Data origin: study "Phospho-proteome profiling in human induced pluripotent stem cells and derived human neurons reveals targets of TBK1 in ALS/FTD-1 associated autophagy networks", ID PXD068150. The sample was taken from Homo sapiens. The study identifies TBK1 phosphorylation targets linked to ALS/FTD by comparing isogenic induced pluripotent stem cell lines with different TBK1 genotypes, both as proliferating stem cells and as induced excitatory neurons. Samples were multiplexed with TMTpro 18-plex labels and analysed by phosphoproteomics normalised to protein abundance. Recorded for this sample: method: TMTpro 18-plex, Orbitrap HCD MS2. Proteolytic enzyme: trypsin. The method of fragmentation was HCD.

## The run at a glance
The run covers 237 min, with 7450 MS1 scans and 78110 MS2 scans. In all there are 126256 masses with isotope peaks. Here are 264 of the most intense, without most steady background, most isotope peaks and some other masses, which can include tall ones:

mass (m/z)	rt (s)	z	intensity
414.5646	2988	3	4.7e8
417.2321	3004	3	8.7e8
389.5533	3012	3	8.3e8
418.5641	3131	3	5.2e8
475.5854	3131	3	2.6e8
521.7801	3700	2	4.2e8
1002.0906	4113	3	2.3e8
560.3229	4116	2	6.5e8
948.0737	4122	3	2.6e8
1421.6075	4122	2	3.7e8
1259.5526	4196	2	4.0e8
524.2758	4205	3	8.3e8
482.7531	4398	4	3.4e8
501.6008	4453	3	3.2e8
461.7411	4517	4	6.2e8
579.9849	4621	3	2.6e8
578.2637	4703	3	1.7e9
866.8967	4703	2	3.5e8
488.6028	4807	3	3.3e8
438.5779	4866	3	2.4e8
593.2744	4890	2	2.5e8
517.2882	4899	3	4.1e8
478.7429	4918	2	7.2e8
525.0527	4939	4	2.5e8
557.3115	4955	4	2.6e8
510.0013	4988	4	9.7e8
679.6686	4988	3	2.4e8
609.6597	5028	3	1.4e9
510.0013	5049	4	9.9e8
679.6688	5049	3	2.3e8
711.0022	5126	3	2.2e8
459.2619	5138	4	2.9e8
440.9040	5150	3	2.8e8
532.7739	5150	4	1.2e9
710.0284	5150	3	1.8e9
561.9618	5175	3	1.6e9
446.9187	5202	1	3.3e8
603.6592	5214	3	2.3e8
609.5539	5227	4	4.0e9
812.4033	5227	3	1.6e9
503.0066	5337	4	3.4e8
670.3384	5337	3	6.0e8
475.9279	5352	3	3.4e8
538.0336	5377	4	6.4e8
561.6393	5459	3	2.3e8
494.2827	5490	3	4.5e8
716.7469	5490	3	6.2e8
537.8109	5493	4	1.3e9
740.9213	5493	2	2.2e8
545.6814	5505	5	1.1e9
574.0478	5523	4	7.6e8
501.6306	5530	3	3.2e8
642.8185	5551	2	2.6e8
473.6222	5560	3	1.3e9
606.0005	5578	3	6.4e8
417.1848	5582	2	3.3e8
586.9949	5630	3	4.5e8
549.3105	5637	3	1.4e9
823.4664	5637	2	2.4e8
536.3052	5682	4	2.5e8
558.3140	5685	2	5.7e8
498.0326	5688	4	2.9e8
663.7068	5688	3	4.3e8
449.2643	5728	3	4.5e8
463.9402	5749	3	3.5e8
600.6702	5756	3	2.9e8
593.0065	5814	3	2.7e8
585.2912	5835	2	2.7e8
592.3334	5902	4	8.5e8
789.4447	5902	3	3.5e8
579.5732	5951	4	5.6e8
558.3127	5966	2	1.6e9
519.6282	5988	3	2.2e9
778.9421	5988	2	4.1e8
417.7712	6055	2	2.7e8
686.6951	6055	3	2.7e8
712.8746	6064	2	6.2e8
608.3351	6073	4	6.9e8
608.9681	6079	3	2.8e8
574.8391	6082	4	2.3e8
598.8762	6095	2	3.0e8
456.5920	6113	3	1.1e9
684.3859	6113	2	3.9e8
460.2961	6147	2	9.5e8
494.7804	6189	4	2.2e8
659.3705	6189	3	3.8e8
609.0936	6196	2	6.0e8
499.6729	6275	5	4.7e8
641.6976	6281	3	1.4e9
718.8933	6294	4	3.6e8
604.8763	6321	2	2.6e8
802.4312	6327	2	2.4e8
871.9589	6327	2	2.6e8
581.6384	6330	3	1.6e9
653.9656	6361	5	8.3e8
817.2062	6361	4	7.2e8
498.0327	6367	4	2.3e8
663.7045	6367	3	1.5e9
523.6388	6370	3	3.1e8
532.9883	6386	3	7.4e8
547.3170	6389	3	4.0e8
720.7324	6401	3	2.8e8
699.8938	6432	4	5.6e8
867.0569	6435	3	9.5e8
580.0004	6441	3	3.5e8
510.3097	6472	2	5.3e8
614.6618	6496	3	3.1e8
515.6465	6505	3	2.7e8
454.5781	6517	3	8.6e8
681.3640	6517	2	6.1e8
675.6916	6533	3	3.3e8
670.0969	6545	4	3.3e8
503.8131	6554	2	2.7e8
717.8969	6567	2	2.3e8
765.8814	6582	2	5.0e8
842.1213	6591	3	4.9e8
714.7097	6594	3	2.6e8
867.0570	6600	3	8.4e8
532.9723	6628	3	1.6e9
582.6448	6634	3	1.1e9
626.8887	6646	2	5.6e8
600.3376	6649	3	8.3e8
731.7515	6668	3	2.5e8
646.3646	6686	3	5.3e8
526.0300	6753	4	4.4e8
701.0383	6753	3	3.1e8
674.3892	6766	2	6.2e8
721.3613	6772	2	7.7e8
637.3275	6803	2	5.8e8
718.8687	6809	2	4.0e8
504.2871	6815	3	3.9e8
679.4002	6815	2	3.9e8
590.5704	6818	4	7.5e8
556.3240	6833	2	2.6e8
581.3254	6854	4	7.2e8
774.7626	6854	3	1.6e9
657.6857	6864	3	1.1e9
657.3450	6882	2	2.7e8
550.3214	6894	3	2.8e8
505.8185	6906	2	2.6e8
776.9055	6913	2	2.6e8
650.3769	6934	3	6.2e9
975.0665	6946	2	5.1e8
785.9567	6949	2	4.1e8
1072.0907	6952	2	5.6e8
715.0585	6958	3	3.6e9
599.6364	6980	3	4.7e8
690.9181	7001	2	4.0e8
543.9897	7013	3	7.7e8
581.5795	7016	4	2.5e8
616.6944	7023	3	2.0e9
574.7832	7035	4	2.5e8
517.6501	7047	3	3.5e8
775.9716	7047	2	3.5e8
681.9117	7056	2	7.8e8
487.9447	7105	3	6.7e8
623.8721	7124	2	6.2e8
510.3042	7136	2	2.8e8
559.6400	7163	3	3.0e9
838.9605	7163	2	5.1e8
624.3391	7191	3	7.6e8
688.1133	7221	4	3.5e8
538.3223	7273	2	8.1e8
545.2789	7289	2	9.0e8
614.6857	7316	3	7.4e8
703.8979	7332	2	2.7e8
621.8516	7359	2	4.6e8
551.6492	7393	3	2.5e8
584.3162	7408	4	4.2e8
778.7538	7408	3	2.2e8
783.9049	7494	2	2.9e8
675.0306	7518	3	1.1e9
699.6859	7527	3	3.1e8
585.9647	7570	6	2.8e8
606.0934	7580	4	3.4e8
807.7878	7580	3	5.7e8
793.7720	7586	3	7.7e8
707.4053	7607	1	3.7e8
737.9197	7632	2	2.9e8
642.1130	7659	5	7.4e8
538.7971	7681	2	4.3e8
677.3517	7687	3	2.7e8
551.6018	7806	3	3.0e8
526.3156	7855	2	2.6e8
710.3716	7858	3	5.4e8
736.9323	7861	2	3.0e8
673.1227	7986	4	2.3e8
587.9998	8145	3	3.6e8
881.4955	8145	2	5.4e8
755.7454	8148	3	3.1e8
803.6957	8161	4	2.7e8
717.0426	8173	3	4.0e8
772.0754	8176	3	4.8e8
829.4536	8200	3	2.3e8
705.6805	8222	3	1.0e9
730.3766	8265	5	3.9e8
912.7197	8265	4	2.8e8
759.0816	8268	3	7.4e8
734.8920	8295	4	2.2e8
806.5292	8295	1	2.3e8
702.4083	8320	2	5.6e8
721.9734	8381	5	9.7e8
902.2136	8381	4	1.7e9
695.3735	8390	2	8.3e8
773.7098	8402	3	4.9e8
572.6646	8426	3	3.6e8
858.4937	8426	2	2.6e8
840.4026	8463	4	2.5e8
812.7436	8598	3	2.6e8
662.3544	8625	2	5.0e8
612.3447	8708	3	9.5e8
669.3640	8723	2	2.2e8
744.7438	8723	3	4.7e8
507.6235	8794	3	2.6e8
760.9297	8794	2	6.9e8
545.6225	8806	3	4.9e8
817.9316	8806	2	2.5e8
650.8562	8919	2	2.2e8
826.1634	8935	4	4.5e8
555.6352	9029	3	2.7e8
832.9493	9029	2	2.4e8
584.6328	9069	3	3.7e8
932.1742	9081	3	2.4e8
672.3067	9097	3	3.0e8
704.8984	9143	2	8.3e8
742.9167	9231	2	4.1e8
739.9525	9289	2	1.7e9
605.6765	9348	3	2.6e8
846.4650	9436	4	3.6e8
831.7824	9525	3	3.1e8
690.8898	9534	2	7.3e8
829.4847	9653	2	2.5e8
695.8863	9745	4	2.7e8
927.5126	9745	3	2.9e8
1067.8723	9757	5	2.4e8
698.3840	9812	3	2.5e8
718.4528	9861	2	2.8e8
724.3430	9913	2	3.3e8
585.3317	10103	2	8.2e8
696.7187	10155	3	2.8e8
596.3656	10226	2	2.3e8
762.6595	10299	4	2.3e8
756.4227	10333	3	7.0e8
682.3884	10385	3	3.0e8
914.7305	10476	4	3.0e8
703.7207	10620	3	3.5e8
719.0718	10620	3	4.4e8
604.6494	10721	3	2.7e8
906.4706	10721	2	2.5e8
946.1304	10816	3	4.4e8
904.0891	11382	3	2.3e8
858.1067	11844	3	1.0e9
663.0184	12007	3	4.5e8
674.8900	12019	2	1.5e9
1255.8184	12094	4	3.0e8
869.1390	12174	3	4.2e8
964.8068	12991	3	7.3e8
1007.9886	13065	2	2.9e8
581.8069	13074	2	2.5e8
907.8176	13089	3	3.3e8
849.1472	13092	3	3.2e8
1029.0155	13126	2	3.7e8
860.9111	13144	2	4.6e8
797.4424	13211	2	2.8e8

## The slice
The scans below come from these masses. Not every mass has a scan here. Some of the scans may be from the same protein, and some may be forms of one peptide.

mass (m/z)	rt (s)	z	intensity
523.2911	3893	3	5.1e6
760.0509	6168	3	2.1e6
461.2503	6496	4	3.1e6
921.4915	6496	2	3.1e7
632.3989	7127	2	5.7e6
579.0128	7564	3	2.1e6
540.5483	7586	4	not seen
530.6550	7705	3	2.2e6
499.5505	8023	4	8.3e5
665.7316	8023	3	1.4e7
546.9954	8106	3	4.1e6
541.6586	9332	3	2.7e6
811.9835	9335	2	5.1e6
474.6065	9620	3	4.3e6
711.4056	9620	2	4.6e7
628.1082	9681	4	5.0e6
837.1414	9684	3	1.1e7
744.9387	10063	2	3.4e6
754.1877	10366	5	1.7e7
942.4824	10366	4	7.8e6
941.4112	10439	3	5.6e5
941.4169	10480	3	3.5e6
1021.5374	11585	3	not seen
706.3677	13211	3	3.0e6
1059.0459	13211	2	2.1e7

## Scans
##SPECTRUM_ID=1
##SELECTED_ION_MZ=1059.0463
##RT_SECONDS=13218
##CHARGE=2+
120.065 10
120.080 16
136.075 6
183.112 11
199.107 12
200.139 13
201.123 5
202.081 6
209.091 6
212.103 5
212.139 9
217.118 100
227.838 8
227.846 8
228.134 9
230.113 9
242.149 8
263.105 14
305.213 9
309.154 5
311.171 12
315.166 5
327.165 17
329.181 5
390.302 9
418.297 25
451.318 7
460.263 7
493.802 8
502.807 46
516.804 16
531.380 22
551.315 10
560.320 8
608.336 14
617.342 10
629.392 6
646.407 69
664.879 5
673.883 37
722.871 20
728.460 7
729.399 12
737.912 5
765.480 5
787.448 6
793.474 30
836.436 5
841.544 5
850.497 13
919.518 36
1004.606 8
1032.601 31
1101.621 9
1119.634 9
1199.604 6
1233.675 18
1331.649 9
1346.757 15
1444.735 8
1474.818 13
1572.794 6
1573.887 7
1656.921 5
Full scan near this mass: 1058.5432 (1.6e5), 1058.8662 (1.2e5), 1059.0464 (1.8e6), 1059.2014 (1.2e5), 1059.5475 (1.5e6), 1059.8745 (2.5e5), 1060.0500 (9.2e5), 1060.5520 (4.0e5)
First choice: [+304.2071]-LLDFGS[+79.9663]LSNLQVTQPT
Assignment confidence: firm
Peaks accounted for:
| m/z | ion |
|---|---|
| 120.07 | y1 |
| 217.12 | y2 |
| 418.30 | b1 |
| 531.38 | b2 |
| 646.41 | b3 |
| 793.47 | b4 |
| 850.50 | b5 |
| 1331.65 | b9 |
| 1444.74 | b10 |
| 1572.79 | b11 |
| 199.11 | y2-H2O |
| 327.17 | y3-H2O |
| 919.52 | b6-H3PO4 |
| 1032.60 | b7-H3PO4 |
| 1119.63 | b8-H3PO4 |
| 1199.60 | b8-H2O |
| 1233.68 | b9-H3PO4 |
| 1346.76 | b10-H3PO4 |
| 1474.82 | b11-H3PO4 |
| 1573.89 | b12-H3PO4 |
| 390.30 | a1 |
| 765.48 | a4 |
| 183.11 | LS-H2O internal |
| 200.14 | NL-CO internal |
| 201.12 | LS internal |
| 202.08 | SN internal |
| 212.10 | TQ-H2O internal |
| 228.13 | NL internal |
| 230.11 | TQ internal |
| 242.15 | LQ internal |
| 311.17 | QVT-H2O internal |
| 315.17 | LSN internal |
| 329.18 | QVT internal |
| 120.08 | F immonium |
| 305.21 | cleaved tag |

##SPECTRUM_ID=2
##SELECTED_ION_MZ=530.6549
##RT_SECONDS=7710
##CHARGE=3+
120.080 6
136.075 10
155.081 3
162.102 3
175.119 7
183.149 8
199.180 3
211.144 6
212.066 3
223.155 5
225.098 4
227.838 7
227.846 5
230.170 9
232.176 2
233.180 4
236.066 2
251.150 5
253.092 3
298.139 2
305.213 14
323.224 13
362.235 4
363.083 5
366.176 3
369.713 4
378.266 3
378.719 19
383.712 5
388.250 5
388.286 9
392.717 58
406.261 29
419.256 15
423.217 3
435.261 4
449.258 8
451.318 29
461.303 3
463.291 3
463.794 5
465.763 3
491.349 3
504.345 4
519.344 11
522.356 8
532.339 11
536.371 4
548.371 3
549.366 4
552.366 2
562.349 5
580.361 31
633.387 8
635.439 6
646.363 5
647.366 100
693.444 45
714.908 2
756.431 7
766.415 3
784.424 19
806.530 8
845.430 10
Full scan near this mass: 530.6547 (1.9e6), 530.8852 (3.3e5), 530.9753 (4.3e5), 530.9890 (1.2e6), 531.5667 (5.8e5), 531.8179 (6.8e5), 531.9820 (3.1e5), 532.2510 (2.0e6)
First choice: [+304.2071]-NEVHLEIK[+304.2071]
Assignment confidence: tentative
Other possibilities: [+304.2071]-NEVHLIEK[+304.2071] (tentative)
Peaks accounted for, assuming the first:
| m/z | ion |
|---|---|
| 451.32 | y1 |
| 693.44 | y3 |
| 806.53 | y4 |
| 419.26 | b1 |
| 647.37 | b3 |
| 784.42 | b4 |
| 392.72 | b4²⁺ |
| 449.26 | b5²⁺ |
| 463.29 | y5-H2O²⁺ |
| 766.42 | b4-H2O |
| 383.71 | b4-H2O²⁺ |
| 756.43 | a4 |
| 223.16 | HL-CO internal |
| 251.15 | HL internal |
| 366.18 | EVH internal |
| 305.21 | cleaved tag |

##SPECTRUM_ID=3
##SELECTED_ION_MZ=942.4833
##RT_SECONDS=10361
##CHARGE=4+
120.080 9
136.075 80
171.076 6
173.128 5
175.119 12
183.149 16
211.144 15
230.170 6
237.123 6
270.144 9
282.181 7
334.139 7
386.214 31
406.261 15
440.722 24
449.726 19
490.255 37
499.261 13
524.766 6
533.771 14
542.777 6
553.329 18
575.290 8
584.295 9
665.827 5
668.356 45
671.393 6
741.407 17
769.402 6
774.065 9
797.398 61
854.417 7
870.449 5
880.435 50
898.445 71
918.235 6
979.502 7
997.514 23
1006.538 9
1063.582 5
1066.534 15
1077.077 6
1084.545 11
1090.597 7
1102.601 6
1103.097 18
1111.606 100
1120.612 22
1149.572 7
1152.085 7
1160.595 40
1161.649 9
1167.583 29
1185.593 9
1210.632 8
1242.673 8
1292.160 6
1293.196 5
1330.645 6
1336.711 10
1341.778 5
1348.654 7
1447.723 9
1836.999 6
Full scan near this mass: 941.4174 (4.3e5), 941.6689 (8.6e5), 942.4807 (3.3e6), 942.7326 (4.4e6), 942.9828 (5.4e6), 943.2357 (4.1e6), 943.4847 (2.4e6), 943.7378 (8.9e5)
First choice: [+304.2071]-TFDETVSTYVPLAQQVEDFHK[+304.2071]RT[+79.9663]PNR
Assignment confidence: firm
Peaks accounted for:
| m/z | ion |
|---|---|
| 175.12 | y1 |
| 386.21 | y3 |
| 1160.60 | y16²⁺ |
| 774.07 | y16³⁺ |
| 406.26 | b1 |
| 553.33 | b2 |
| 668.36 | b3 |
| 797.40 | b4 |
| 898.45 | b5 |
| 997.51 | b6 |
| 1084.55 | b7 |
| 1185.59 | b8 |
| 1348.65 | b9 |
| 1447.72 | b10 |
| 1341.78 | y8-H3PO4 |
| 671.39 | y8-H3PO4²⁺ |
| 1006.54 | y14-H3PO4²⁺ |
| 1111.61 | y16-H3PO4²⁺ |
| 1152.09 | y16-NH3²⁺ |
| 1242.67 | y18-H3PO4²⁺ |
| 1293.20 | y19-H3PO4²⁺ |
| 1336.71 | y20-H3PO4²⁺ |
| 880.44 | b5-H2O |
| 979.50 | b6-H2O |
| 1066.53 | b7-H2O |
| 1167.58 | b8-H2O |
| 1330.65 | b9-H2O |
| 769.40 | a4 |
| 870.45 | a5 |
| 183.15 | PL-CO internal |
| 211.14 | PL internal |
| 282.18 | PLA internal |
| 120.08 | F immonium |
| 136.08 | Y immonium |

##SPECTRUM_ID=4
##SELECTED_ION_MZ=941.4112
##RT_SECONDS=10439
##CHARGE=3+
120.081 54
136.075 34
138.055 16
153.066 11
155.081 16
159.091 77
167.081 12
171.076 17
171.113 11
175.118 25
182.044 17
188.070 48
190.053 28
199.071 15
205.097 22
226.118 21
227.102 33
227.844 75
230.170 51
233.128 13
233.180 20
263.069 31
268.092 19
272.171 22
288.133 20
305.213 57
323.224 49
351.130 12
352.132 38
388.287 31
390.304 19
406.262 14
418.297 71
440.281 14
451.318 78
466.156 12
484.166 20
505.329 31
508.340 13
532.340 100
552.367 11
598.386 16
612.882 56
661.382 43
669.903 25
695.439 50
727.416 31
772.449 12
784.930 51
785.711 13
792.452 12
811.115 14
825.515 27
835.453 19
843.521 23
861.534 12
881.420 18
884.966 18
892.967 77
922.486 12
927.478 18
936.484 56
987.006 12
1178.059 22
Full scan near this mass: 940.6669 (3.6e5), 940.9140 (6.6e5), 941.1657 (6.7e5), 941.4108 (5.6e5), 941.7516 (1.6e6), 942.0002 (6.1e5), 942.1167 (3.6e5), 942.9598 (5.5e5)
First choice: [+304.2071]-LNPYK[+304.2071]NDDTDSTS[+79.9663]TDDM[+15.9949]W
Assignment confidence: tentative
Other possibilities: [+304.2071]-LNPYK[+304.2071]NDDTDSTST[+79.9663]DDM[+15.9949]W (speculative); [+304.2071]-LNPYK[+304.2071]NDDTDS[+79.9663]TSTDDM[+15.9949]W (speculative)
Peaks accounted for, assuming the first:
| m/z | ion |
|---|---|
| 205.10 | y1 |
| 352.13 | y2 |
| 418.30 | b1 |
| 532.34 | b2 |
| 792.45 | b4 |
| 612.88 | b5²⁺ |
| 669.90 | b6²⁺ |
| 727.42 | b7²⁺ |
| 784.93 | b8²⁺ |
| 835.45 | b9²⁺ |
| 892.97 | b10²⁺ |
| 936.48 | b11²⁺ |
| 987.01 | b12²⁺ |
| 288.13 | y2-CH4SO |
| 927.48 | b11-H2O²⁺ |
| 390.30 | a1 |
| 136.08 | Y immonium |
| 159.09 | W immonium |
| 305.21 | cleaved tag |

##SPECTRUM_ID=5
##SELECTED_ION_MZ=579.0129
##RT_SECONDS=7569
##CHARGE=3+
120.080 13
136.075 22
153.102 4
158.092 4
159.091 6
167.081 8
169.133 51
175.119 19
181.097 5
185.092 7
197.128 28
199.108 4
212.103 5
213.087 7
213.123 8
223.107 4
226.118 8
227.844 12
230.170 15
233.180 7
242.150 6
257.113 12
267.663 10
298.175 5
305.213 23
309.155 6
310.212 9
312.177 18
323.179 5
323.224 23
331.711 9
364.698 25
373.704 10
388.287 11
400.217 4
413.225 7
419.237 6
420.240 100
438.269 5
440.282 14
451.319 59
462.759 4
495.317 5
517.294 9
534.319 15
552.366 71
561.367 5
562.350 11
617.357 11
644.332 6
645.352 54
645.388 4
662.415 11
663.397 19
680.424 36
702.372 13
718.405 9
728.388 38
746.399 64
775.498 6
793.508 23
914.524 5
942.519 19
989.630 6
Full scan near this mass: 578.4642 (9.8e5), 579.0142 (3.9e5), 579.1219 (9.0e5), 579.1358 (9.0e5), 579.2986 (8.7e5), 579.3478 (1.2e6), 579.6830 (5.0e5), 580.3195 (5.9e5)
First choice: [+304.2071]-DPQTPVLQTK[+304.2071]
Assignment confidence: firm
Peaks accounted for:
| m/z | ion |
|---|---|
| 451.32 | y1 |
| 552.37 | y2 |
| 680.42 | y3 |
| 793.51 | y4 |
| 989.63 | y6 |
| 495.32 | y6²⁺ |
| 420.24 | b1 |
| 517.29 | b2 |
| 645.35 | b3 |
| 746.40 | b4 |
| 942.52 | b6 |
| 662.42 | y3-H2O |
| 663.40 | y3-NH3 |
| 331.71 | y3-H2O²⁺ |
| 775.50 | y4-H2O |
| 728.39 | b4-H2O |
| 617.36 | a3 |
| 718.41 | a4 |
| 914.52 | a6 |
| 169.13 | PV-CO internal |
| 181.10 | TP-H2O internal |
| 197.13 | PV internal |
| 199.11 | TP internal |
| 226.12 | PQ internal |
| 242.15 | LQ internal |
| 298.18 | TPV internal |
| 310.21 | PVL internal |
| 438.27 | PVLQ internal |
| 305.21 | cleaved tag |

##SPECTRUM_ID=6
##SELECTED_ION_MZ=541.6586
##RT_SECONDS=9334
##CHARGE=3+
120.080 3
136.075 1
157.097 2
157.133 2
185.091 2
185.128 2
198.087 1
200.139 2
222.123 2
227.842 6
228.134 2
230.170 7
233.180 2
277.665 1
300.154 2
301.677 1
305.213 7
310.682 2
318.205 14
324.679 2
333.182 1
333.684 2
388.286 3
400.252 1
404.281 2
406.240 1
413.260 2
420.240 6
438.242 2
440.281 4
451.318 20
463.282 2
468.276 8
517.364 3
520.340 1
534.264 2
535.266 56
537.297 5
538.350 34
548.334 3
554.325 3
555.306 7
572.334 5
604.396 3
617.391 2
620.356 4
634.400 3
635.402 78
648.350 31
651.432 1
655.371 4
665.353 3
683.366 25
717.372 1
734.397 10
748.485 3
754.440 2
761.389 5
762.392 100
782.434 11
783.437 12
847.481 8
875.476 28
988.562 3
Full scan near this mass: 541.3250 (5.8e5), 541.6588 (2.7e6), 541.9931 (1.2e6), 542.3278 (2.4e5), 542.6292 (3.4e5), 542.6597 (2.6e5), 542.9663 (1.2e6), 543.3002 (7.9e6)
First choice: [+304.2071]-DDINLLPSK[+304.2071]
Assignment confidence: firm
Peaks accounted for:
| m/z | ion |
|---|---|
| 451.32 | y1 |
| 538.35 | y2 |
| 635.40 | y3 |
| 318.21 | y3²⁺ |
| 748.49 | y4 |
| 420.24 | b1 |
| 535.27 | b2 |
| 648.35 | b3 |
| 762.39 | b4 |
| 875.48 | b5 |
| 988.56 | b6 |
| 520.34 | y2-H2O |
| 617.39 | y3-H2O |
| 620.36 | a3 |
| 734.40 | a4 |
| 847.48 | a5 |
| 157.10 | PS-CO internal |
| 185.09 | PS internal |
| 200.14 | IN-CO internal |
| 228.13 | IN internal |
| 305.21 | cleaved tag |

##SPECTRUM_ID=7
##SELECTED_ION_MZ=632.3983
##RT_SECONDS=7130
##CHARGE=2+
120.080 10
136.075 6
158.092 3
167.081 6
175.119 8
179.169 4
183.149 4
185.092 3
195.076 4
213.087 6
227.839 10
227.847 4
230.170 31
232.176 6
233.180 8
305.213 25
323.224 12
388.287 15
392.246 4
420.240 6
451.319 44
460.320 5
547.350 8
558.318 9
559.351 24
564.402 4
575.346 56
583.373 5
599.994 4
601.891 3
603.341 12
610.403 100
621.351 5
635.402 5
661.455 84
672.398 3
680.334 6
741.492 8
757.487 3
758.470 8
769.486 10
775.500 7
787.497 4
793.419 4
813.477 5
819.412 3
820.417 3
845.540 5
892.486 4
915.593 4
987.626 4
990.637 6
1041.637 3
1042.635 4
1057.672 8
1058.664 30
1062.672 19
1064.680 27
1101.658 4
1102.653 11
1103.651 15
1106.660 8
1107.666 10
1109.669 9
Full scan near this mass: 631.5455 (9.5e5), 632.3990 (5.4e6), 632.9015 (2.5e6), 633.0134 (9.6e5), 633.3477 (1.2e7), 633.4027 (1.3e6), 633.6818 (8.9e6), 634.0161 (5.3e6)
First choice: [+304.2071]-GGPSPLK[+304.2071]
Assignment confidence: tentative
Peaks accounted for:
| m/z | ion |
|---|---|
| 451.32 | y1 |
| 564.40 | y2 |
| 661.46 | y3 |
| 845.54 | y5 |
| 603.34 | b4 |
| 813.48 | b6 |
| 575.35 | a4 |
| 305.21 | cleaved tag |

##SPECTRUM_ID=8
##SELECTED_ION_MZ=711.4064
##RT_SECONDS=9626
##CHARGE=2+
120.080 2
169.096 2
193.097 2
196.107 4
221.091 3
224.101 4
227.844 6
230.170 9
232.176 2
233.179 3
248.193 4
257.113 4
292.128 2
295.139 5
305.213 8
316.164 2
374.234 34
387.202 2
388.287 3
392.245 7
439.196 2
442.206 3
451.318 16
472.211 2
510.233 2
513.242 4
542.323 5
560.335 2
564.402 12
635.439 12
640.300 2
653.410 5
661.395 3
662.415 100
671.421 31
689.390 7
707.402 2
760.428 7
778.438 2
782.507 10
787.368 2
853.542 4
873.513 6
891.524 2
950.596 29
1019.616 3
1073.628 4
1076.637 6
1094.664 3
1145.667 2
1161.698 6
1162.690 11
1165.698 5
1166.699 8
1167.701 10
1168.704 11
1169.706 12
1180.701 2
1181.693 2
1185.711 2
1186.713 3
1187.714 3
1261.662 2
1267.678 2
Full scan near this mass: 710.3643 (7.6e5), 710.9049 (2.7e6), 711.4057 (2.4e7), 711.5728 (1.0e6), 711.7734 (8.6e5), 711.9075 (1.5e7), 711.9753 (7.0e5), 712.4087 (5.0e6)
First choice: [+304.2071]-S[+79.9663]PAFALK[+304.2071]
Assignment confidence: firm
Peaks accounted for:
| m/z | ion |
|---|---|
| 451.32 | y1 |
| 564.40 | y2 |
| 635.44 | y3 |
| 782.51 | y4 |
| 853.54 | y5 |
| 950.60 | y6 |
| 472.21 | b1 |
| 640.30 | b3 |
| 787.37 | b4 |
| 542.32 | b3-H3PO4 |
| 689.39 | b4-H3PO4 |
| 760.43 | b5-H3PO4 |
| 873.51 | b6-H3PO4 |
| 662.42 | precursor-H3PO4²⁺ |
| 169.10 | PA internal |
| 316.16 | PAF internal |
| 387.20 | PAFA internal |
| 120.08 | F immonium |
| 305.21 | cleaved tag |

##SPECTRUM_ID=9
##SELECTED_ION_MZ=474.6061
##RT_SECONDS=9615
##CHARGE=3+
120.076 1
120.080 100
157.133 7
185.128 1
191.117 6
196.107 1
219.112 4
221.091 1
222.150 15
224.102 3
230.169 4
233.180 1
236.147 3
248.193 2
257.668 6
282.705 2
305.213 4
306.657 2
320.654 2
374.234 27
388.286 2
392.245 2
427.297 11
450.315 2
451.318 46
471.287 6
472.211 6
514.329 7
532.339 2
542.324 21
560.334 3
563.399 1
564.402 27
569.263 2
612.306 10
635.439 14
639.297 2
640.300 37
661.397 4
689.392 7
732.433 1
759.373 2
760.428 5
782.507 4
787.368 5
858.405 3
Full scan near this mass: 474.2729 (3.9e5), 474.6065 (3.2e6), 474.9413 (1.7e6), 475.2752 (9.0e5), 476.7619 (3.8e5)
Same neutral mass as scan 8, at another charge and at about the same time. Shared peaks include scan 8's b1, b3, b4, y1, y2, y3 and y4.
First choice: [+304.2071]-S[+79.9663]PAFALK[+304.2071]
Assignment confidence: firm
Peaks accounted for:
| m/z | ion |
|---|---|
| 451.32 | y1 |
| 564.40 | y2 |
| 282.71 | y2²⁺ |
| 635.44 | y3 |
| 782.51 | y4 |
| 472.21 | b1 |
| 569.26 | b2 |
| 640.30 | b3 |
| 787.37 | b4 |
| 858.41 | b5 |
| 471.29 | b2-H3PO4 |
| 542.32 | b3-H3PO4 |
| 689.39 | b4-H3PO4 |
| 760.43 | b5-H3PO4 |
| 612.31 | a3 |
| 759.37 | a4 |
| 157.13 | AL-CO internal |
| 185.13 | AL internal |
| 191.12 | AF-CO internal |
| 219.11 | AF internal |
| 120.08 | F immonium |
| 305.21 | cleaved tag |

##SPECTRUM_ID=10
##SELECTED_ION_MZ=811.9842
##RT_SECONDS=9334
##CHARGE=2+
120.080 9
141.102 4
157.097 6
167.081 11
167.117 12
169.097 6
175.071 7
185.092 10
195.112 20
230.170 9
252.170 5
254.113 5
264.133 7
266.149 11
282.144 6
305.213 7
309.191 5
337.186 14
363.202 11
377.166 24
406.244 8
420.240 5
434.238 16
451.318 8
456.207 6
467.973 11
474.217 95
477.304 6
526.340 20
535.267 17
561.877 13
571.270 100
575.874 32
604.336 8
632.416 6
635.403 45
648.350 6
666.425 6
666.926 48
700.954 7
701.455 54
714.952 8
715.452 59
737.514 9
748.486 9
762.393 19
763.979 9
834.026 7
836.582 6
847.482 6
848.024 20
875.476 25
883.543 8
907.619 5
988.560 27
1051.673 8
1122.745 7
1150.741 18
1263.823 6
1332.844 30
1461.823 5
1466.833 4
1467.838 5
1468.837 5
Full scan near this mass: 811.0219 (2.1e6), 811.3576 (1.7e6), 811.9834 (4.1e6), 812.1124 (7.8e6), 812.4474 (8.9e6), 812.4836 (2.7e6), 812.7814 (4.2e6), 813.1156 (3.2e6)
Same neutral mass as scan 6, at another charge and at about the same time. Recurring here: scan 6's b2, b3, b4, b5, b6, y1, y3 and y4.
First choice: [+304.2071]-DDINLLPSK[+304.2071]
Assignment confidence: firm
Peaks accounted for:
| m/z | ion |
|---|---|
| 451.32 | y1 |
| 635.40 | y3 |
| 748.49 | y4 |
| 420.24 | b1 |
| 535.27 | b2 |
| 648.35 | b3 |
| 762.39 | b4 |
| 875.48 | b5 |
| 988.56 | b6 |
| 847.48 | a5 |
| 305.21 | cleaved tag |

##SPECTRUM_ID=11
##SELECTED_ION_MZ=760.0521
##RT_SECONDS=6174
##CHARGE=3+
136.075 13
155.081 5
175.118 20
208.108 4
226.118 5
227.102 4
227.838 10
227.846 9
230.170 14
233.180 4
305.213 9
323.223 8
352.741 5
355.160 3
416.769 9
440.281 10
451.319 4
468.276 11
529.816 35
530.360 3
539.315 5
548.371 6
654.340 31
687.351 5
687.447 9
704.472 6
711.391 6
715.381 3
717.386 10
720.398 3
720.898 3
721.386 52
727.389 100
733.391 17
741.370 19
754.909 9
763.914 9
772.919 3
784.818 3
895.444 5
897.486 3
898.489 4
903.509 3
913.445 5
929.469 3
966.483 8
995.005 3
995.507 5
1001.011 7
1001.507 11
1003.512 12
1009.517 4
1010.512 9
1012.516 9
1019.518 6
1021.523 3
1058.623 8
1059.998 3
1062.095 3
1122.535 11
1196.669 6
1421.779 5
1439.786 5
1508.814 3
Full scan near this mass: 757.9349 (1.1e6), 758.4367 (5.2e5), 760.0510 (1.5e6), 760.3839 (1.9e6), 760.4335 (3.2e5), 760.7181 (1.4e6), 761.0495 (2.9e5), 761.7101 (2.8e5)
First choice: [+304.2071]-YADSPGASS[+79.9663]PEQPK[+304.2071]R
Assignment confidence: good
Other possibilities: [+304.2071]-YADSPGAS[+79.9663]SPEQPK[+304.2071]R (speculative)
Peaks accounted for, assuming the first:
| m/z | ion |
|---|---|
| 175.12 | y1 |
| 704.47 | y3 |
| 352.74 | y3²⁺ |
| 416.77 | y4²⁺ |
| 1058.62 | y6 |
| 529.82 | y6²⁺ |
| 468.28 | b1 |
| 539.32 | b2 |
| 654.34 | b3 |
| 741.37 | b4 |
| 895.44 | b6 |
| 966.48 | b7 |
| 687.45 | y3-NH3 |
| 1439.79 | y11-H3PO4 |
| 720.40 | y11-H3PO4²⁺ |
| 763.91 | y12-H3PO4²⁺ |
| 1122.54 | b9-H3PO4 |
| 440.28 | a1 |
| 727.39 | precursor-H3PO4³⁺ |
| 155.08 | PG internal |
| 226.12 | QP internal |
| 227.10 | PE internal |
| 355.16 | PEQ internal |
| 530.36 | PK[+304.2071] internal |
| 136.08 | Y immonium |
| 305.21 | cleaved tag |
| 720.90 | y11-H3PO4²⁺ iso1 |

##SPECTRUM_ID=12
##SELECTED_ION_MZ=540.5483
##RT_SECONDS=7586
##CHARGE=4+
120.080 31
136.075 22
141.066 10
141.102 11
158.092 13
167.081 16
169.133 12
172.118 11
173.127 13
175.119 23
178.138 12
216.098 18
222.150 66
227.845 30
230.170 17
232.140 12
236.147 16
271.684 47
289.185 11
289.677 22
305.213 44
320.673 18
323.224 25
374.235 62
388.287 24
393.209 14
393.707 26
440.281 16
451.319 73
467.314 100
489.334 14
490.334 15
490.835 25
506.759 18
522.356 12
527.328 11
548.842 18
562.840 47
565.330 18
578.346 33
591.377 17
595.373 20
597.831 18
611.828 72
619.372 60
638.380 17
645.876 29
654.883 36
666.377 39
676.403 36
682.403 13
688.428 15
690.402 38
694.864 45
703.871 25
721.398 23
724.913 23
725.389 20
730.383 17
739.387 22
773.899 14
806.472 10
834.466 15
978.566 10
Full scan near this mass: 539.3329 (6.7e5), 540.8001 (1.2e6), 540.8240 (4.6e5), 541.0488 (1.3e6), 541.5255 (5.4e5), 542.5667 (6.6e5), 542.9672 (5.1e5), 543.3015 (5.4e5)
First choice: not identified

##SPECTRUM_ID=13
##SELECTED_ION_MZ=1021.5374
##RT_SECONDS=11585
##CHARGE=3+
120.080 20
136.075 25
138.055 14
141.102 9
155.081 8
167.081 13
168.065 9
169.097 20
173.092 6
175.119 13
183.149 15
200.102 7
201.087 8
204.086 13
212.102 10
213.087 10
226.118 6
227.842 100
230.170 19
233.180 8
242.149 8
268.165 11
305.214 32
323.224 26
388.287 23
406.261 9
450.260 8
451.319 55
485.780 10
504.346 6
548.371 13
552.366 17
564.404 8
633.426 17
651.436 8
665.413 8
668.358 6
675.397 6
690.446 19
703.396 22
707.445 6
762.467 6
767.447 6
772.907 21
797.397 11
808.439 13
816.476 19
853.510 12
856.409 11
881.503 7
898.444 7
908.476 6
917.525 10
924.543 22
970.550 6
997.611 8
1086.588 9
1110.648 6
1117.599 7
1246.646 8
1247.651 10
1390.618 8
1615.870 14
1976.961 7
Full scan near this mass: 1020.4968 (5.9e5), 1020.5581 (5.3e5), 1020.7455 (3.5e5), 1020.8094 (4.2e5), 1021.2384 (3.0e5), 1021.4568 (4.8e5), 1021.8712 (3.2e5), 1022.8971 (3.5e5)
Against scan 3, this peptide measures about 704.31 Da lighter. Recurring here: scan 3's b1, b3, b4 and b5. Shifted by that mass, divided by the ion's charge: that scan's y16²⁺ to 808.44 (y11²⁺ here).
First choice: [+304.2071]-TFDETVSTYVPLAQQVEDFHK[+304.2071]
Assignment confidence: good
Peaks accounted for:
| m/z | ion |
|---|---|
| 451.32 | y1 |
| 1615.87 | y11 |
| 808.44 | y11²⁺ |
| 406.26 | b1 |
| 668.36 | b3 |
| 797.40 | b4 |
| 898.44 | b5 |
| 120.08 | F immonium |
| 136.08 | Y immonium |
| 305.21 | cleaved tag |

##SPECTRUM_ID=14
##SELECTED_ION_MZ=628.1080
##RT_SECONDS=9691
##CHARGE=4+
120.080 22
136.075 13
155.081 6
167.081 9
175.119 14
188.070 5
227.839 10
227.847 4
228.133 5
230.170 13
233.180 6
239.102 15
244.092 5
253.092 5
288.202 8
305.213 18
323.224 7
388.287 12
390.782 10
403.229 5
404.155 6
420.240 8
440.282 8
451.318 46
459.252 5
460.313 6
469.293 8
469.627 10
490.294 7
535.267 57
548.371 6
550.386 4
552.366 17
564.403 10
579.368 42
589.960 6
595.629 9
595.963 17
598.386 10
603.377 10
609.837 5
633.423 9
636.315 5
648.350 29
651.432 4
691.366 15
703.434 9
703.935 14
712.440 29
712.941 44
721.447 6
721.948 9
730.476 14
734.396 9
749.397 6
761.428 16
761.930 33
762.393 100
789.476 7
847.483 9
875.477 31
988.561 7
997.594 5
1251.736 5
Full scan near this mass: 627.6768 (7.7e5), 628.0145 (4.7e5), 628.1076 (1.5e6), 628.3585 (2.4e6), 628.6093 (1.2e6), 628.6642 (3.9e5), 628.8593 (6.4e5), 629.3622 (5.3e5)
First choice: [+304.2071]-DDINLLPSK[+304.2071]S[+79.9663]SVTK[+304.2071]
Assignment confidence: tentative
Other possibilities: [+304.2071]-DDINLLPSK[+304.2071]SS[+79.9663]VTK[+304.2071] (tentative); [+304.2071]-DDINLLPS[+79.9663]K[+304.2071]SSVTK[+304.2071] (speculative)
Peaks accounted for, assuming the first:
| m/z | ion |
|---|---|
| 451.32 | y1 |
| 552.37 | y2 |
| 651.43 | y3 |
| 761.43 | y8²⁺ |
| 420.24 | b1 |
| 535.27 | b2 |
| 648.35 | b3 |
| 762.39 | b4 |
| 875.48 | b5 |
| 988.56 | b6 |
| 633.42 | y3-H2O |
| 712.44 | y8-H3PO4²⁺ |
| 734.40 | a4 |
| 847.48 | a5 |
| 730.48 | LPSK[+304.2071] internal |
| 305.21 | cleaved tag |
| 712.94 | y8-H3PO4²⁺ iso1 |

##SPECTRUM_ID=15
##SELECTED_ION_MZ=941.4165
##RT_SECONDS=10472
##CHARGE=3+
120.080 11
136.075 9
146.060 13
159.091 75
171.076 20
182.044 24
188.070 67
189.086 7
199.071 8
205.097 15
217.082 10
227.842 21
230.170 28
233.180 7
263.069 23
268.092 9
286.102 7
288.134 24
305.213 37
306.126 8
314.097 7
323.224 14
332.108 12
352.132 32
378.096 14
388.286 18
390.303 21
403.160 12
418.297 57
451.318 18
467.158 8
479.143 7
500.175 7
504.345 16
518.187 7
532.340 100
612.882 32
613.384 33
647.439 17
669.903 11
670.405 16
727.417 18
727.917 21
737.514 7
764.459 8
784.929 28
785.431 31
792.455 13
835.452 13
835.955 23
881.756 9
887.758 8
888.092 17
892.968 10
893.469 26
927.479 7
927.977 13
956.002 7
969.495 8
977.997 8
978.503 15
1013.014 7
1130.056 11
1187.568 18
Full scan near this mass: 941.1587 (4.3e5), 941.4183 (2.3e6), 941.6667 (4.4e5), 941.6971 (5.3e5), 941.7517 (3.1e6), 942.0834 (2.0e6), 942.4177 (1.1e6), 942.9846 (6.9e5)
First choice: [+304.2071]-LNPYK[+304.2071]NDDTDS[+79.9663]TSTDDM[+15.9949]W
Assignment confidence: fair
Other possibilities: [+304.2071]-LNPYK[+304.2071]NDDTDST[+79.9663]STDDM[+15.9949]W (speculative); [+304.2071]-LNPYK[+304.2071]NDDTDSTS[+79.9663]TDDM[+15.9949]W (speculative)
Peaks accounted for, assuming the first:
| m/z | ion |
|---|---|
| 205.10 | y1 |
| 352.13 | y2 |
| 467.16 | y3 |
| 418.30 | b1 |
| 532.34 | b2 |
| 792.46 | b4 |
| 612.88 | b5²⁺ |
| 669.90 | b6²⁺ |
| 727.42 | b7²⁺ |
| 784.93 | b8²⁺ |
| 835.45 | b9²⁺ |
| 892.97 | b10²⁺ |
| 288.13 | y2-CH4SO |
| 403.16 | y3-CH4SO |
| 518.19 | y4-CH4SO |
| 927.48 | b11-H3PO4²⁺ |
| 978.00 | b12-H3PO4²⁺ |
| 390.30 | a1 |
| 504.35 | a2 |
| 764.46 | a4 |
| 314.10 | DDT-H2O internal |
| 332.11 | DDT internal |
| 378.10 | DDM[+15.9949] internal |
| 479.14 | TDDM[+15.9949] internal |
| 136.08 | Y immonium |
| 159.09 | W immonium |
| 305.21 | cleaved tag |
| 613.38 | b5²⁺ iso1 |
| 670.41 | b6²⁺ iso1 |
| 727.92 | b7²⁺ iso1 |
| 785.43 | b8²⁺ iso1 |
| 835.96 | b9²⁺ iso1 |
| 927.98 | b11-H3PO4²⁺ iso1 |
| 978.50 | b12-H3PO4²⁺ iso1 |

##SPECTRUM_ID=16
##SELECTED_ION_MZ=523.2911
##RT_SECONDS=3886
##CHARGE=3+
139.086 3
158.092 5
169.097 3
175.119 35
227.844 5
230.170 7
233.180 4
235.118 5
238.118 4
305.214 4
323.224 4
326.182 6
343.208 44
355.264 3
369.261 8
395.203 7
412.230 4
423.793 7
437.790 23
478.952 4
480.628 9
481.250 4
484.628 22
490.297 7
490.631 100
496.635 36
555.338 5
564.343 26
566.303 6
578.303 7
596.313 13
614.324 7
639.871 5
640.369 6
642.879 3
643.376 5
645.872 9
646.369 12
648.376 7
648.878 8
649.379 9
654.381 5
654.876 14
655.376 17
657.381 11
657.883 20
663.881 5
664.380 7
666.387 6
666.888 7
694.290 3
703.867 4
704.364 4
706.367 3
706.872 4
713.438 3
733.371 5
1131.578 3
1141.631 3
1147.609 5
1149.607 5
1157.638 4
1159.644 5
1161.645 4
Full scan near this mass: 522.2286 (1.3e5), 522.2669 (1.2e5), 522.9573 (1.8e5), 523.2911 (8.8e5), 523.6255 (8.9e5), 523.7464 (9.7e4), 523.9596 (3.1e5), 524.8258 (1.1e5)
First choice: [+304.2071]-K[+304.2071]HPSS[+79.9663]PAR
Assignment confidence: good
Peaks accounted for:
| m/z | ion |
|---|---|
| 175.12 | y1 |
| 343.21 | y3 |
| 694.29 | y6 |
| 369.26 | b1²⁺ |
| 437.79 | b2²⁺ |
| 158.09 | y1-NH3 |
| 326.18 | y3-NH3 |
| 412.23 | y4-H3PO4 |
| 596.31 | y6-H3PO4 |
| 733.37 | y7-H3PO4 |
| 564.34 | b5-H3PO4²⁺ |
| 490.63 | precursor-H3PO4³⁺ |
| 169.10 | PA internal |
| 235.12 | HP internal |
| 305.21 | cleaved tag |

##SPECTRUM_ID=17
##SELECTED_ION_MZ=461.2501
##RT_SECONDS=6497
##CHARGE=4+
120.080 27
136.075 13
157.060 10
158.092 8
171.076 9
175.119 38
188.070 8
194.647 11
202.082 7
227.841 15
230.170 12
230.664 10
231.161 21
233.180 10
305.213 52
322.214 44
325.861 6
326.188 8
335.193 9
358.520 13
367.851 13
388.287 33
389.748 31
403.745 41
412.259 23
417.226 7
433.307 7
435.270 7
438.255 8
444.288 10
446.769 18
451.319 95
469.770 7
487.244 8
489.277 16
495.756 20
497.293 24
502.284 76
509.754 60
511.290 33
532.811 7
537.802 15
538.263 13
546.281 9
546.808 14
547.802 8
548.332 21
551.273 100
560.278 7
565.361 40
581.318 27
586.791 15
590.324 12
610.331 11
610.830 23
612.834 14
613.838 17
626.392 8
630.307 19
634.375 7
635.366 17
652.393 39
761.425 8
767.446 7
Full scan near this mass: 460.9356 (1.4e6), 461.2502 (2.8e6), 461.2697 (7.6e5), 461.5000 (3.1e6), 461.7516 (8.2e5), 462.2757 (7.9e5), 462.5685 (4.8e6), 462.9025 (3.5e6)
First choice: [+304.2071]-RLS[+79.9663]YNTASNK[+304.2071]
Assignment confidence: firm
Peaks accounted for:
| m/z | ion |
|---|---|
| 451.32 | y1 |
| 565.36 | y2 |
| 652.39 | y3 |
| 231.16 | b1²⁺ |
| 509.75 | b5²⁺ |
| 560.28 | b6²⁺ |
| 433.31 | y1-H2O |
| 548.33 | y2-NH3 |
| 635.37 | y3-NH3 |
| 322.21 | b3-H3PO4²⁺ |
| 403.75 | b4-H3PO4²⁺ |
| 511.29 | b6-H3PO4²⁺ |
| 551.27 | b6-H2O²⁺ |
| 546.81 | b7-H3PO4²⁺ |
| 586.79 | b7-H2O²⁺ |
| 590.32 | b8-H3PO4²⁺ |
| 630.31 | b8-H2O²⁺ |
| 202.08 | SN internal |
| 136.08 | Y immonium |
| 305.21 | cleaved tag |

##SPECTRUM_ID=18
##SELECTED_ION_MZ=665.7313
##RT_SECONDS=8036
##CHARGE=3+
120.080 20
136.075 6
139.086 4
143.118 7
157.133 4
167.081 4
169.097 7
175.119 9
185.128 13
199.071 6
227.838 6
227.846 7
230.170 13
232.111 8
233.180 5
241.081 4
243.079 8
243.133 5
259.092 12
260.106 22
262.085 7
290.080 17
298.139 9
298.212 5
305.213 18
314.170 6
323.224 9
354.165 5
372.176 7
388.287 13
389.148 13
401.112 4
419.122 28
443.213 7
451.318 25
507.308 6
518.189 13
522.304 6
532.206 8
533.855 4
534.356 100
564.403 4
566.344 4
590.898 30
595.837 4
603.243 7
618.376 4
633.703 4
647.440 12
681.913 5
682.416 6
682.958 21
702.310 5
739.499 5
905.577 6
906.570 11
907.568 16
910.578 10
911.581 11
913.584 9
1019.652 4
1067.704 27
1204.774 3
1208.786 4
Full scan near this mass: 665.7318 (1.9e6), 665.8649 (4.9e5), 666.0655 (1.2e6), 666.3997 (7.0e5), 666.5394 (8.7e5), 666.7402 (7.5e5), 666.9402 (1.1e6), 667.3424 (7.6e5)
First choice: VC[+57.0215]EEIAIIPSK[+304.2071]K[+304.2071]
Assignment confidence: firm
Peaks accounted for:
| m/z | ion |
|---|---|
| 451.32 | y1 |
| 1067.70 | y4 |
| 534.36 | y4²⁺ |
| 590.90 | y5²⁺ |
| 647.44 | y6²⁺ |
| 682.96 | y7²⁺ |
| 739.50 | y8²⁺ |
| 260.11 | b2 |
| 389.15 | b3 |
| 518.19 | b4 |
| 702.31 | b6 |
| 232.11 | a2 |
| 157.13 | IA-CO internal |
| 185.13 | IA internal |
| 241.08 | EE-H2O internal |
| 243.13 | EI internal |
| 259.09 | EE internal |
| 262.09 | C[+57.0215]E-CO internal |
| 290.08 | C[+57.0215]E internal |
| 298.21 | IAI internal |
| 314.17 | EIA internal |
| 354.17 | EEI-H2O internal |
| 372.18 | EEI internal |
| 401.11 | C[+57.0215]EE-H2O internal |
| 419.12 | C[+57.0215]EE internal |
| 443.21 | EEIA internal |
| 532.21 | C[+57.0215]EEI internal |
| 305.21 | cleaved tag |

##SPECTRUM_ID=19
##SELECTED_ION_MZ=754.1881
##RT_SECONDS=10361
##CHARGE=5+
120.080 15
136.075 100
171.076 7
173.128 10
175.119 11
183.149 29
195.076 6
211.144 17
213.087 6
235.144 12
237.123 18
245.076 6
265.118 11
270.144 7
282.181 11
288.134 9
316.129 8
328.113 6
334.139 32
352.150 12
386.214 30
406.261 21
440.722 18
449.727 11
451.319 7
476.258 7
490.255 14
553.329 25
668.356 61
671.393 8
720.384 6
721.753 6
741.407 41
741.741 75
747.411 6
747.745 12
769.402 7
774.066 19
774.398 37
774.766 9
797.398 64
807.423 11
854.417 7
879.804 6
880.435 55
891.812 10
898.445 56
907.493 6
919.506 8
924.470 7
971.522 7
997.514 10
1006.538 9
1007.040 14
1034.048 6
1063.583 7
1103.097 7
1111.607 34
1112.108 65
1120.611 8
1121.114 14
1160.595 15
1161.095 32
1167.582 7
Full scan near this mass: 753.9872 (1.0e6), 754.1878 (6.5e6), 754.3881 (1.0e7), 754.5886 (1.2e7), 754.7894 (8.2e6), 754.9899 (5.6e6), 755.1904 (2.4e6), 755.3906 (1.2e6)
The same neutral mass as scan 3, in a different charge state and at about the same time. Recurring here: that scan's b3, b4, b5, b6, y1, y3, y16²⁺ and y16³⁺.
First choice: [+304.2071]-TFDETVSTYVPLAQQVEDFHK[+304.2071]RT[+79.9663]PNR
Assignment confidence: good
Peaks accounted for:
| m/z | ion |
|---|---|
| 175.12 | y1 |
| 386.21 | y3 |
| 720.38 | y8²⁺ |
| 1160.60 | y16²⁺ |
| 774.07 | y16³⁺ |
| 406.26 | b1 |
| 553.33 | b2 |
| 668.36 | b3 |
| 797.40 | b4 |
| 898.45 | b5 |
| 997.51 | b6 |
| 671.39 | y8-H3PO4²⁺ |
| 1006.54 | y14-H3PO4²⁺ |
| 1111.61 | y16-H3PO4²⁺ |
| 880.44 | b5-H2O |
| 1167.58 | b8-H2O |
| 769.40 | a4 |
| 183.15 | PL-CO internal |
| 211.14 | PL internal |
| 237.12 | TY-CO internal |
| 245.08 | DE internal |
| 265.12 | TY internal |
| 282.18 | PLA internal |
| 334.14 | STY-H2O internal |
| 352.15 | STY internal |
| 120.08 | F immonium |
| 136.08 | Y immonium |
| 774.40 | y16³⁺ iso1 |
| 1007.04 | y14-H3PO4²⁺ iso1 |
| 1112.11 | y16-H3PO4²⁺ iso1 |
| 1161.10 | y16²⁺ iso1 |

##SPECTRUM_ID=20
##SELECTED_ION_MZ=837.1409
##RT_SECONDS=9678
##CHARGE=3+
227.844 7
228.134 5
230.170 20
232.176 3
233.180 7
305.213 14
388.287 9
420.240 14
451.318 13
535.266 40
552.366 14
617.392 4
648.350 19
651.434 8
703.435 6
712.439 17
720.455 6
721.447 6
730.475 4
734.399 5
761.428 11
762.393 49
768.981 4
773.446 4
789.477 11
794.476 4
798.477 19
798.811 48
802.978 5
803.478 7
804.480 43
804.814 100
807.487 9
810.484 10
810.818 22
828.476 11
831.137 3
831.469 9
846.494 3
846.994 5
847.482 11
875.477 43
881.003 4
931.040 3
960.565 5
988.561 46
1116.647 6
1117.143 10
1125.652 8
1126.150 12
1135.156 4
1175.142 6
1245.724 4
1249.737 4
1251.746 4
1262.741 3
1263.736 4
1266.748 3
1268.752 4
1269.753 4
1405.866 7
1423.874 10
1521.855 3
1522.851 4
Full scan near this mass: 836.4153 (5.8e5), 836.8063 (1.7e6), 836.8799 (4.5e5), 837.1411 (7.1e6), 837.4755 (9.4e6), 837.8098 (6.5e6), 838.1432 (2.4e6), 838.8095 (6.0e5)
Relative to scan 6, the neutral mass is about 886.45 Da heavier. Shared peaks include scan 6's b1, b2, b3, b4, b5, b6 and y1. Shifted by that mass, divided by the ion's charge: scan 6's y3 to 1521.86 (y8 here), y3²⁺ to 761.43 (y8²⁺ here).
First choice: [+304.2071]-DDINLLPSK[+304.2071]SS[+79.9663]VTK[+304.2071]
Assignment confidence: good
Peaks accounted for:
| m/z | ion |
|---|---|
| 451.32 | y1 |
| 552.37 | y2 |
| 651.43 | y3 |
| 1521.86 | y8 |
| 761.43 | y8²⁺ |
| 420.24 | b1 |
| 535.27 | b2 |
| 648.35 | b3 |
| 762.39 | b4 |
| 875.48 | b5 |
| 988.56 | b6 |
| 802.98 | b9²⁺ |
| 846.49 | b10²⁺ |
| 720.46 | y4-H3PO4 |
| 807.49 | y5-H3PO4 |
| 1423.87 | y8-H3PO4 |
| 712.44 | y8-H3PO4²⁺ |
| 768.98 | y9-H3PO4²⁺ |
| 881.00 | b11-H3PO4²⁺ |
| 734.40 | a4 |
| 847.48 | a5 |
| 960.57 | a6 |
| 804.48 | precursor-H3PO4³⁺ |
| 831.14 | precursor-H2O³⁺ |
| 831.47 | precursor-NH3³⁺ |
| 228.13 | IN internal |
| 617.39 | PSK[+304.2071] internal |
| 730.48 | LPSK[+304.2071] internal |
| 305.21 | cleaved tag |
| 803.48 | b9²⁺ iso1 |
| 804.81 | precursor-H3PO4³⁺ iso1 |
| 846.99 | b10²⁺ iso1 |
| 1522.85 | y8 iso1 |

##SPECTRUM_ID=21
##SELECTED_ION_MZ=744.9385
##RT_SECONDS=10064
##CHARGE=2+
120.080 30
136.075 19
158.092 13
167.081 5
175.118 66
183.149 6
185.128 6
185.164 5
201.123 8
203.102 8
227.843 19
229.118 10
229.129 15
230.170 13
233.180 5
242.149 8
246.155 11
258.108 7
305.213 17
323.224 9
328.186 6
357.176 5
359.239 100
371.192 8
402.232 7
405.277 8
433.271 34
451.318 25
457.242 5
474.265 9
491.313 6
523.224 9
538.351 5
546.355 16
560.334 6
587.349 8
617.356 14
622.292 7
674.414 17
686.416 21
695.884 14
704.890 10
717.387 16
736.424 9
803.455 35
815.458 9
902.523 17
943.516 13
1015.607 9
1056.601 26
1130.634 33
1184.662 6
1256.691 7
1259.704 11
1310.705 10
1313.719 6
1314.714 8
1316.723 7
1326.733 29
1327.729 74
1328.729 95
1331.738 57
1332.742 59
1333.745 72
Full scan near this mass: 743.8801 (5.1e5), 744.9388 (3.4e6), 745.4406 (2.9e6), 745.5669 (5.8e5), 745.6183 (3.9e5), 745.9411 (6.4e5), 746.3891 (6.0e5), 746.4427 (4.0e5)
First choice: [+304.2071]-QLQEVLDIAR
Assignment confidence: firm
Peaks accounted for:
| m/z | ion |
|---|---|
| 175.12 | y1 |
| 246.16 | y2 |
| 359.24 | y3 |
| 474.27 | y4 |
| 587.35 | y5 |
| 686.42 | y6 |
| 815.46 | y7 |
| 943.52 | y8 |
| 1056.60 | y9 |
| 433.27 | b1 |
| 546.36 | b2 |
| 674.41 | b3 |
| 803.46 | b4 |
| 902.52 | b5 |
| 1015.61 | b6 |
| 1130.63 | b7 |
| 158.09 | y1-NH3 |
| 229.13 | y2-NH3 |
| 457.24 | y4-NH3 |
| 405.28 | a1 |
| 736.42 | precursor-NH3²⁺ |
| 328.19 | VLD internal |
| 357.18 | QEV internal |
| 371.19 | LQE internal |
| 305.21 | cleaved tag |

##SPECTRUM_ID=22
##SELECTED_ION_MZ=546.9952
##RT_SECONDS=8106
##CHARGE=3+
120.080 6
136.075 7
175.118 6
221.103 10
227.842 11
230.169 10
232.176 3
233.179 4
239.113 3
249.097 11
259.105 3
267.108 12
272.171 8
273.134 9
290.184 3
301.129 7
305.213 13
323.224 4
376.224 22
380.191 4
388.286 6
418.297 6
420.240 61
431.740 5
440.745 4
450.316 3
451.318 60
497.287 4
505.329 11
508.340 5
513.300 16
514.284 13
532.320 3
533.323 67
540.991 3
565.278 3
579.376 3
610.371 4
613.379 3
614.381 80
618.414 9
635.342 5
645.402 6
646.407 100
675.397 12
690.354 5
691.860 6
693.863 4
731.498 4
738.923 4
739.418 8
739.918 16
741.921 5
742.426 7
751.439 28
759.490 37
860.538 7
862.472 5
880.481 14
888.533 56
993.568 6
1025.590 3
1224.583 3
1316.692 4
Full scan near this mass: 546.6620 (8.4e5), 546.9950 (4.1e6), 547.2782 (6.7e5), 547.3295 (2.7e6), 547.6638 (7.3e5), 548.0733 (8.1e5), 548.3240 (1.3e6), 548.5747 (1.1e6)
First choice: [+304.2071]-DILIEHYK[+304.2071]
Assignment confidence: firm
Peaks accounted for:
| m/z | ion |
|---|---|
| 451.32 | y1 |
| 614.38 | y2 |
| 751.44 | y3 |
| 376.22 | y3²⁺ |
| 880.48 | y4 |
| 440.75 | y4²⁺ |
| 993.57 | y5 |
| 497.29 | y5²⁺ |
| 610.37 | y7²⁺ |
| 420.24 | b1 |
| 533.32 | b2 |
| 646.41 | b3 |
| 759.49 | b4 |
| 888.53 | b5 |
| 1025.59 | b6 |
| 513.30 | b6²⁺ |
| 862.47 | y4-H2O |
| 431.74 | y4-H2O²⁺ |
| 505.33 | a2 |
| 618.41 | a3 |
| 731.50 | a4 |
| 860.54 | a5 |
| 540.99 | precursor-H2O³⁺ |
| 239.11 | EH-CO internal |
| 249.10 | EH-H2O internal |
| 267.11 | EH internal |
| 273.13 | HY-CO internal |
| 301.13 | HY internal |
| 380.19 | IEH internal |
| 136.08 | Y immonium |
| 305.21 | cleaved tag |

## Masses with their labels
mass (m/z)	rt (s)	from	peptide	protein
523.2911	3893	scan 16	[+304.2071]-K[+304.2071]HPSS[+79.9663]PAR	TPX2
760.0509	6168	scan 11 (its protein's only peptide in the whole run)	[+304.2071]-YADSPGASS[+79.9663]PEQPK[+304.2071]R (site uncertain)	ELF1 (rests on one peptide)
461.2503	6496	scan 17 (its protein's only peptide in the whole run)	[+304.2071]-RLS[+79.9663]YNTASNK[+304.2071]	RPL34 (rests on one peptide)
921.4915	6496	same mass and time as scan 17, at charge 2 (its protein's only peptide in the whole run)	[+304.2071]-RLS[+79.9663]YNTASNK[+304.2071]	RPL34 (rests on one peptide)
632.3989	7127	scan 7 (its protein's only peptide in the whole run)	[+304.2071]-GGPSPLK[+304.2071] (uncertain)	ADGRG1 (or a close relative), if the peptide is right (rests on one peptide)
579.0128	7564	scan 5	[+304.2071]-DPQTPVLQTK[+304.2071]	TPX2
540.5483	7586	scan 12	no label	-
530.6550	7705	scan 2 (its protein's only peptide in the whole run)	[+304.2071]-NEVHLEIK[+304.2071] (uncertain)	NRCAM, if the peptide is right (rests on one peptide)
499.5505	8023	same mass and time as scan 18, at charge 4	VC[+57.0215]EEIAIIPSK[+304.2071]K[+304.2071]	RPS17
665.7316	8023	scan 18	VC[+57.0215]EEIAIIPSK[+304.2071]K[+304.2071]	RPS17
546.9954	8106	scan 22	[+304.2071]-DILIEHYK[+304.2071]	NT5DC2
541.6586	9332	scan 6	[+304.2071]-DDINLLPSK[+304.2071]	TPX2
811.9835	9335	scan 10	[+304.2071]-DDINLLPSK[+304.2071]	TPX2
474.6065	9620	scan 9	[+304.2071]-S[+79.9663]PAFALK[+304.2071]	TPX2
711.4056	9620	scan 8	[+304.2071]-S[+79.9663]PAFALK[+304.2071]	TPX2
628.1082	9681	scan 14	[+304.2071]-DDINLLPSK[+304.2071]S[+79.9663]SVTK[+304.2071] (site uncertain)	TPX2
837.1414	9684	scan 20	[+304.2071]-DDINLLPSK[+304.2071]SS[+79.9663]VTK[+304.2071]	TPX2
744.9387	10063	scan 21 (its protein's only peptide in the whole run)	[+304.2071]-QLQEVLDIAR	PPIP5K2 (rests on one peptide)
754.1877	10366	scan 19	[+304.2071]-TFDETVSTYVPLAQQVEDFHK[+304.2071]RT[+79.9663]PNR	TPX2
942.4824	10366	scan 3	[+304.2071]-TFDETVSTYVPLAQQVEDFHK[+304.2071]RT[+79.9663]PNR	TPX2
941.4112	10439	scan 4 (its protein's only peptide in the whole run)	[+304.2071]-LNPYK[+304.2071]NDDTDSTS[+79.9663]TDDM[+15.9949]W (site uncertain)	PPM1A (rests on one peptide)
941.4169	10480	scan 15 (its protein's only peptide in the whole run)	[+304.2071]-LNPYK[+304.2071]NDDTDS[+79.9663]TSTDDM[+15.9949]W (site uncertain)	PPM1A (rests on one peptide)
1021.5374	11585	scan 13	[+304.2071]-TFDETVSTYVPLAQQVEDFHK[+304.2071]	TPX2
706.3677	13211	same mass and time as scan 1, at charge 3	[+304.2071]-LLDFGS[+79.9663]LSNLQVTQPT	RPS17
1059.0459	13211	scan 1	[+304.2071]-LLDFGS[+79.9663]LSNLQVTQPT	RPS17

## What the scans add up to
- Scans 1 and 18: 2 peptides of Small ribosomal subunit protein eS17 (RPS17, P08708). These scans cover residues 34-45 and 108-123 of its 135 residues.
- Scans 3, 5, 6, 8, 9, 10, 13, 14, 16, 19 and 20: 7 peptides of Targeting protein for Xklp2 (TPX2, Q9ULW0). These scans cover residues 289-296, 316-341, 349-362, 366-375 and 486-492 of its 747 residues.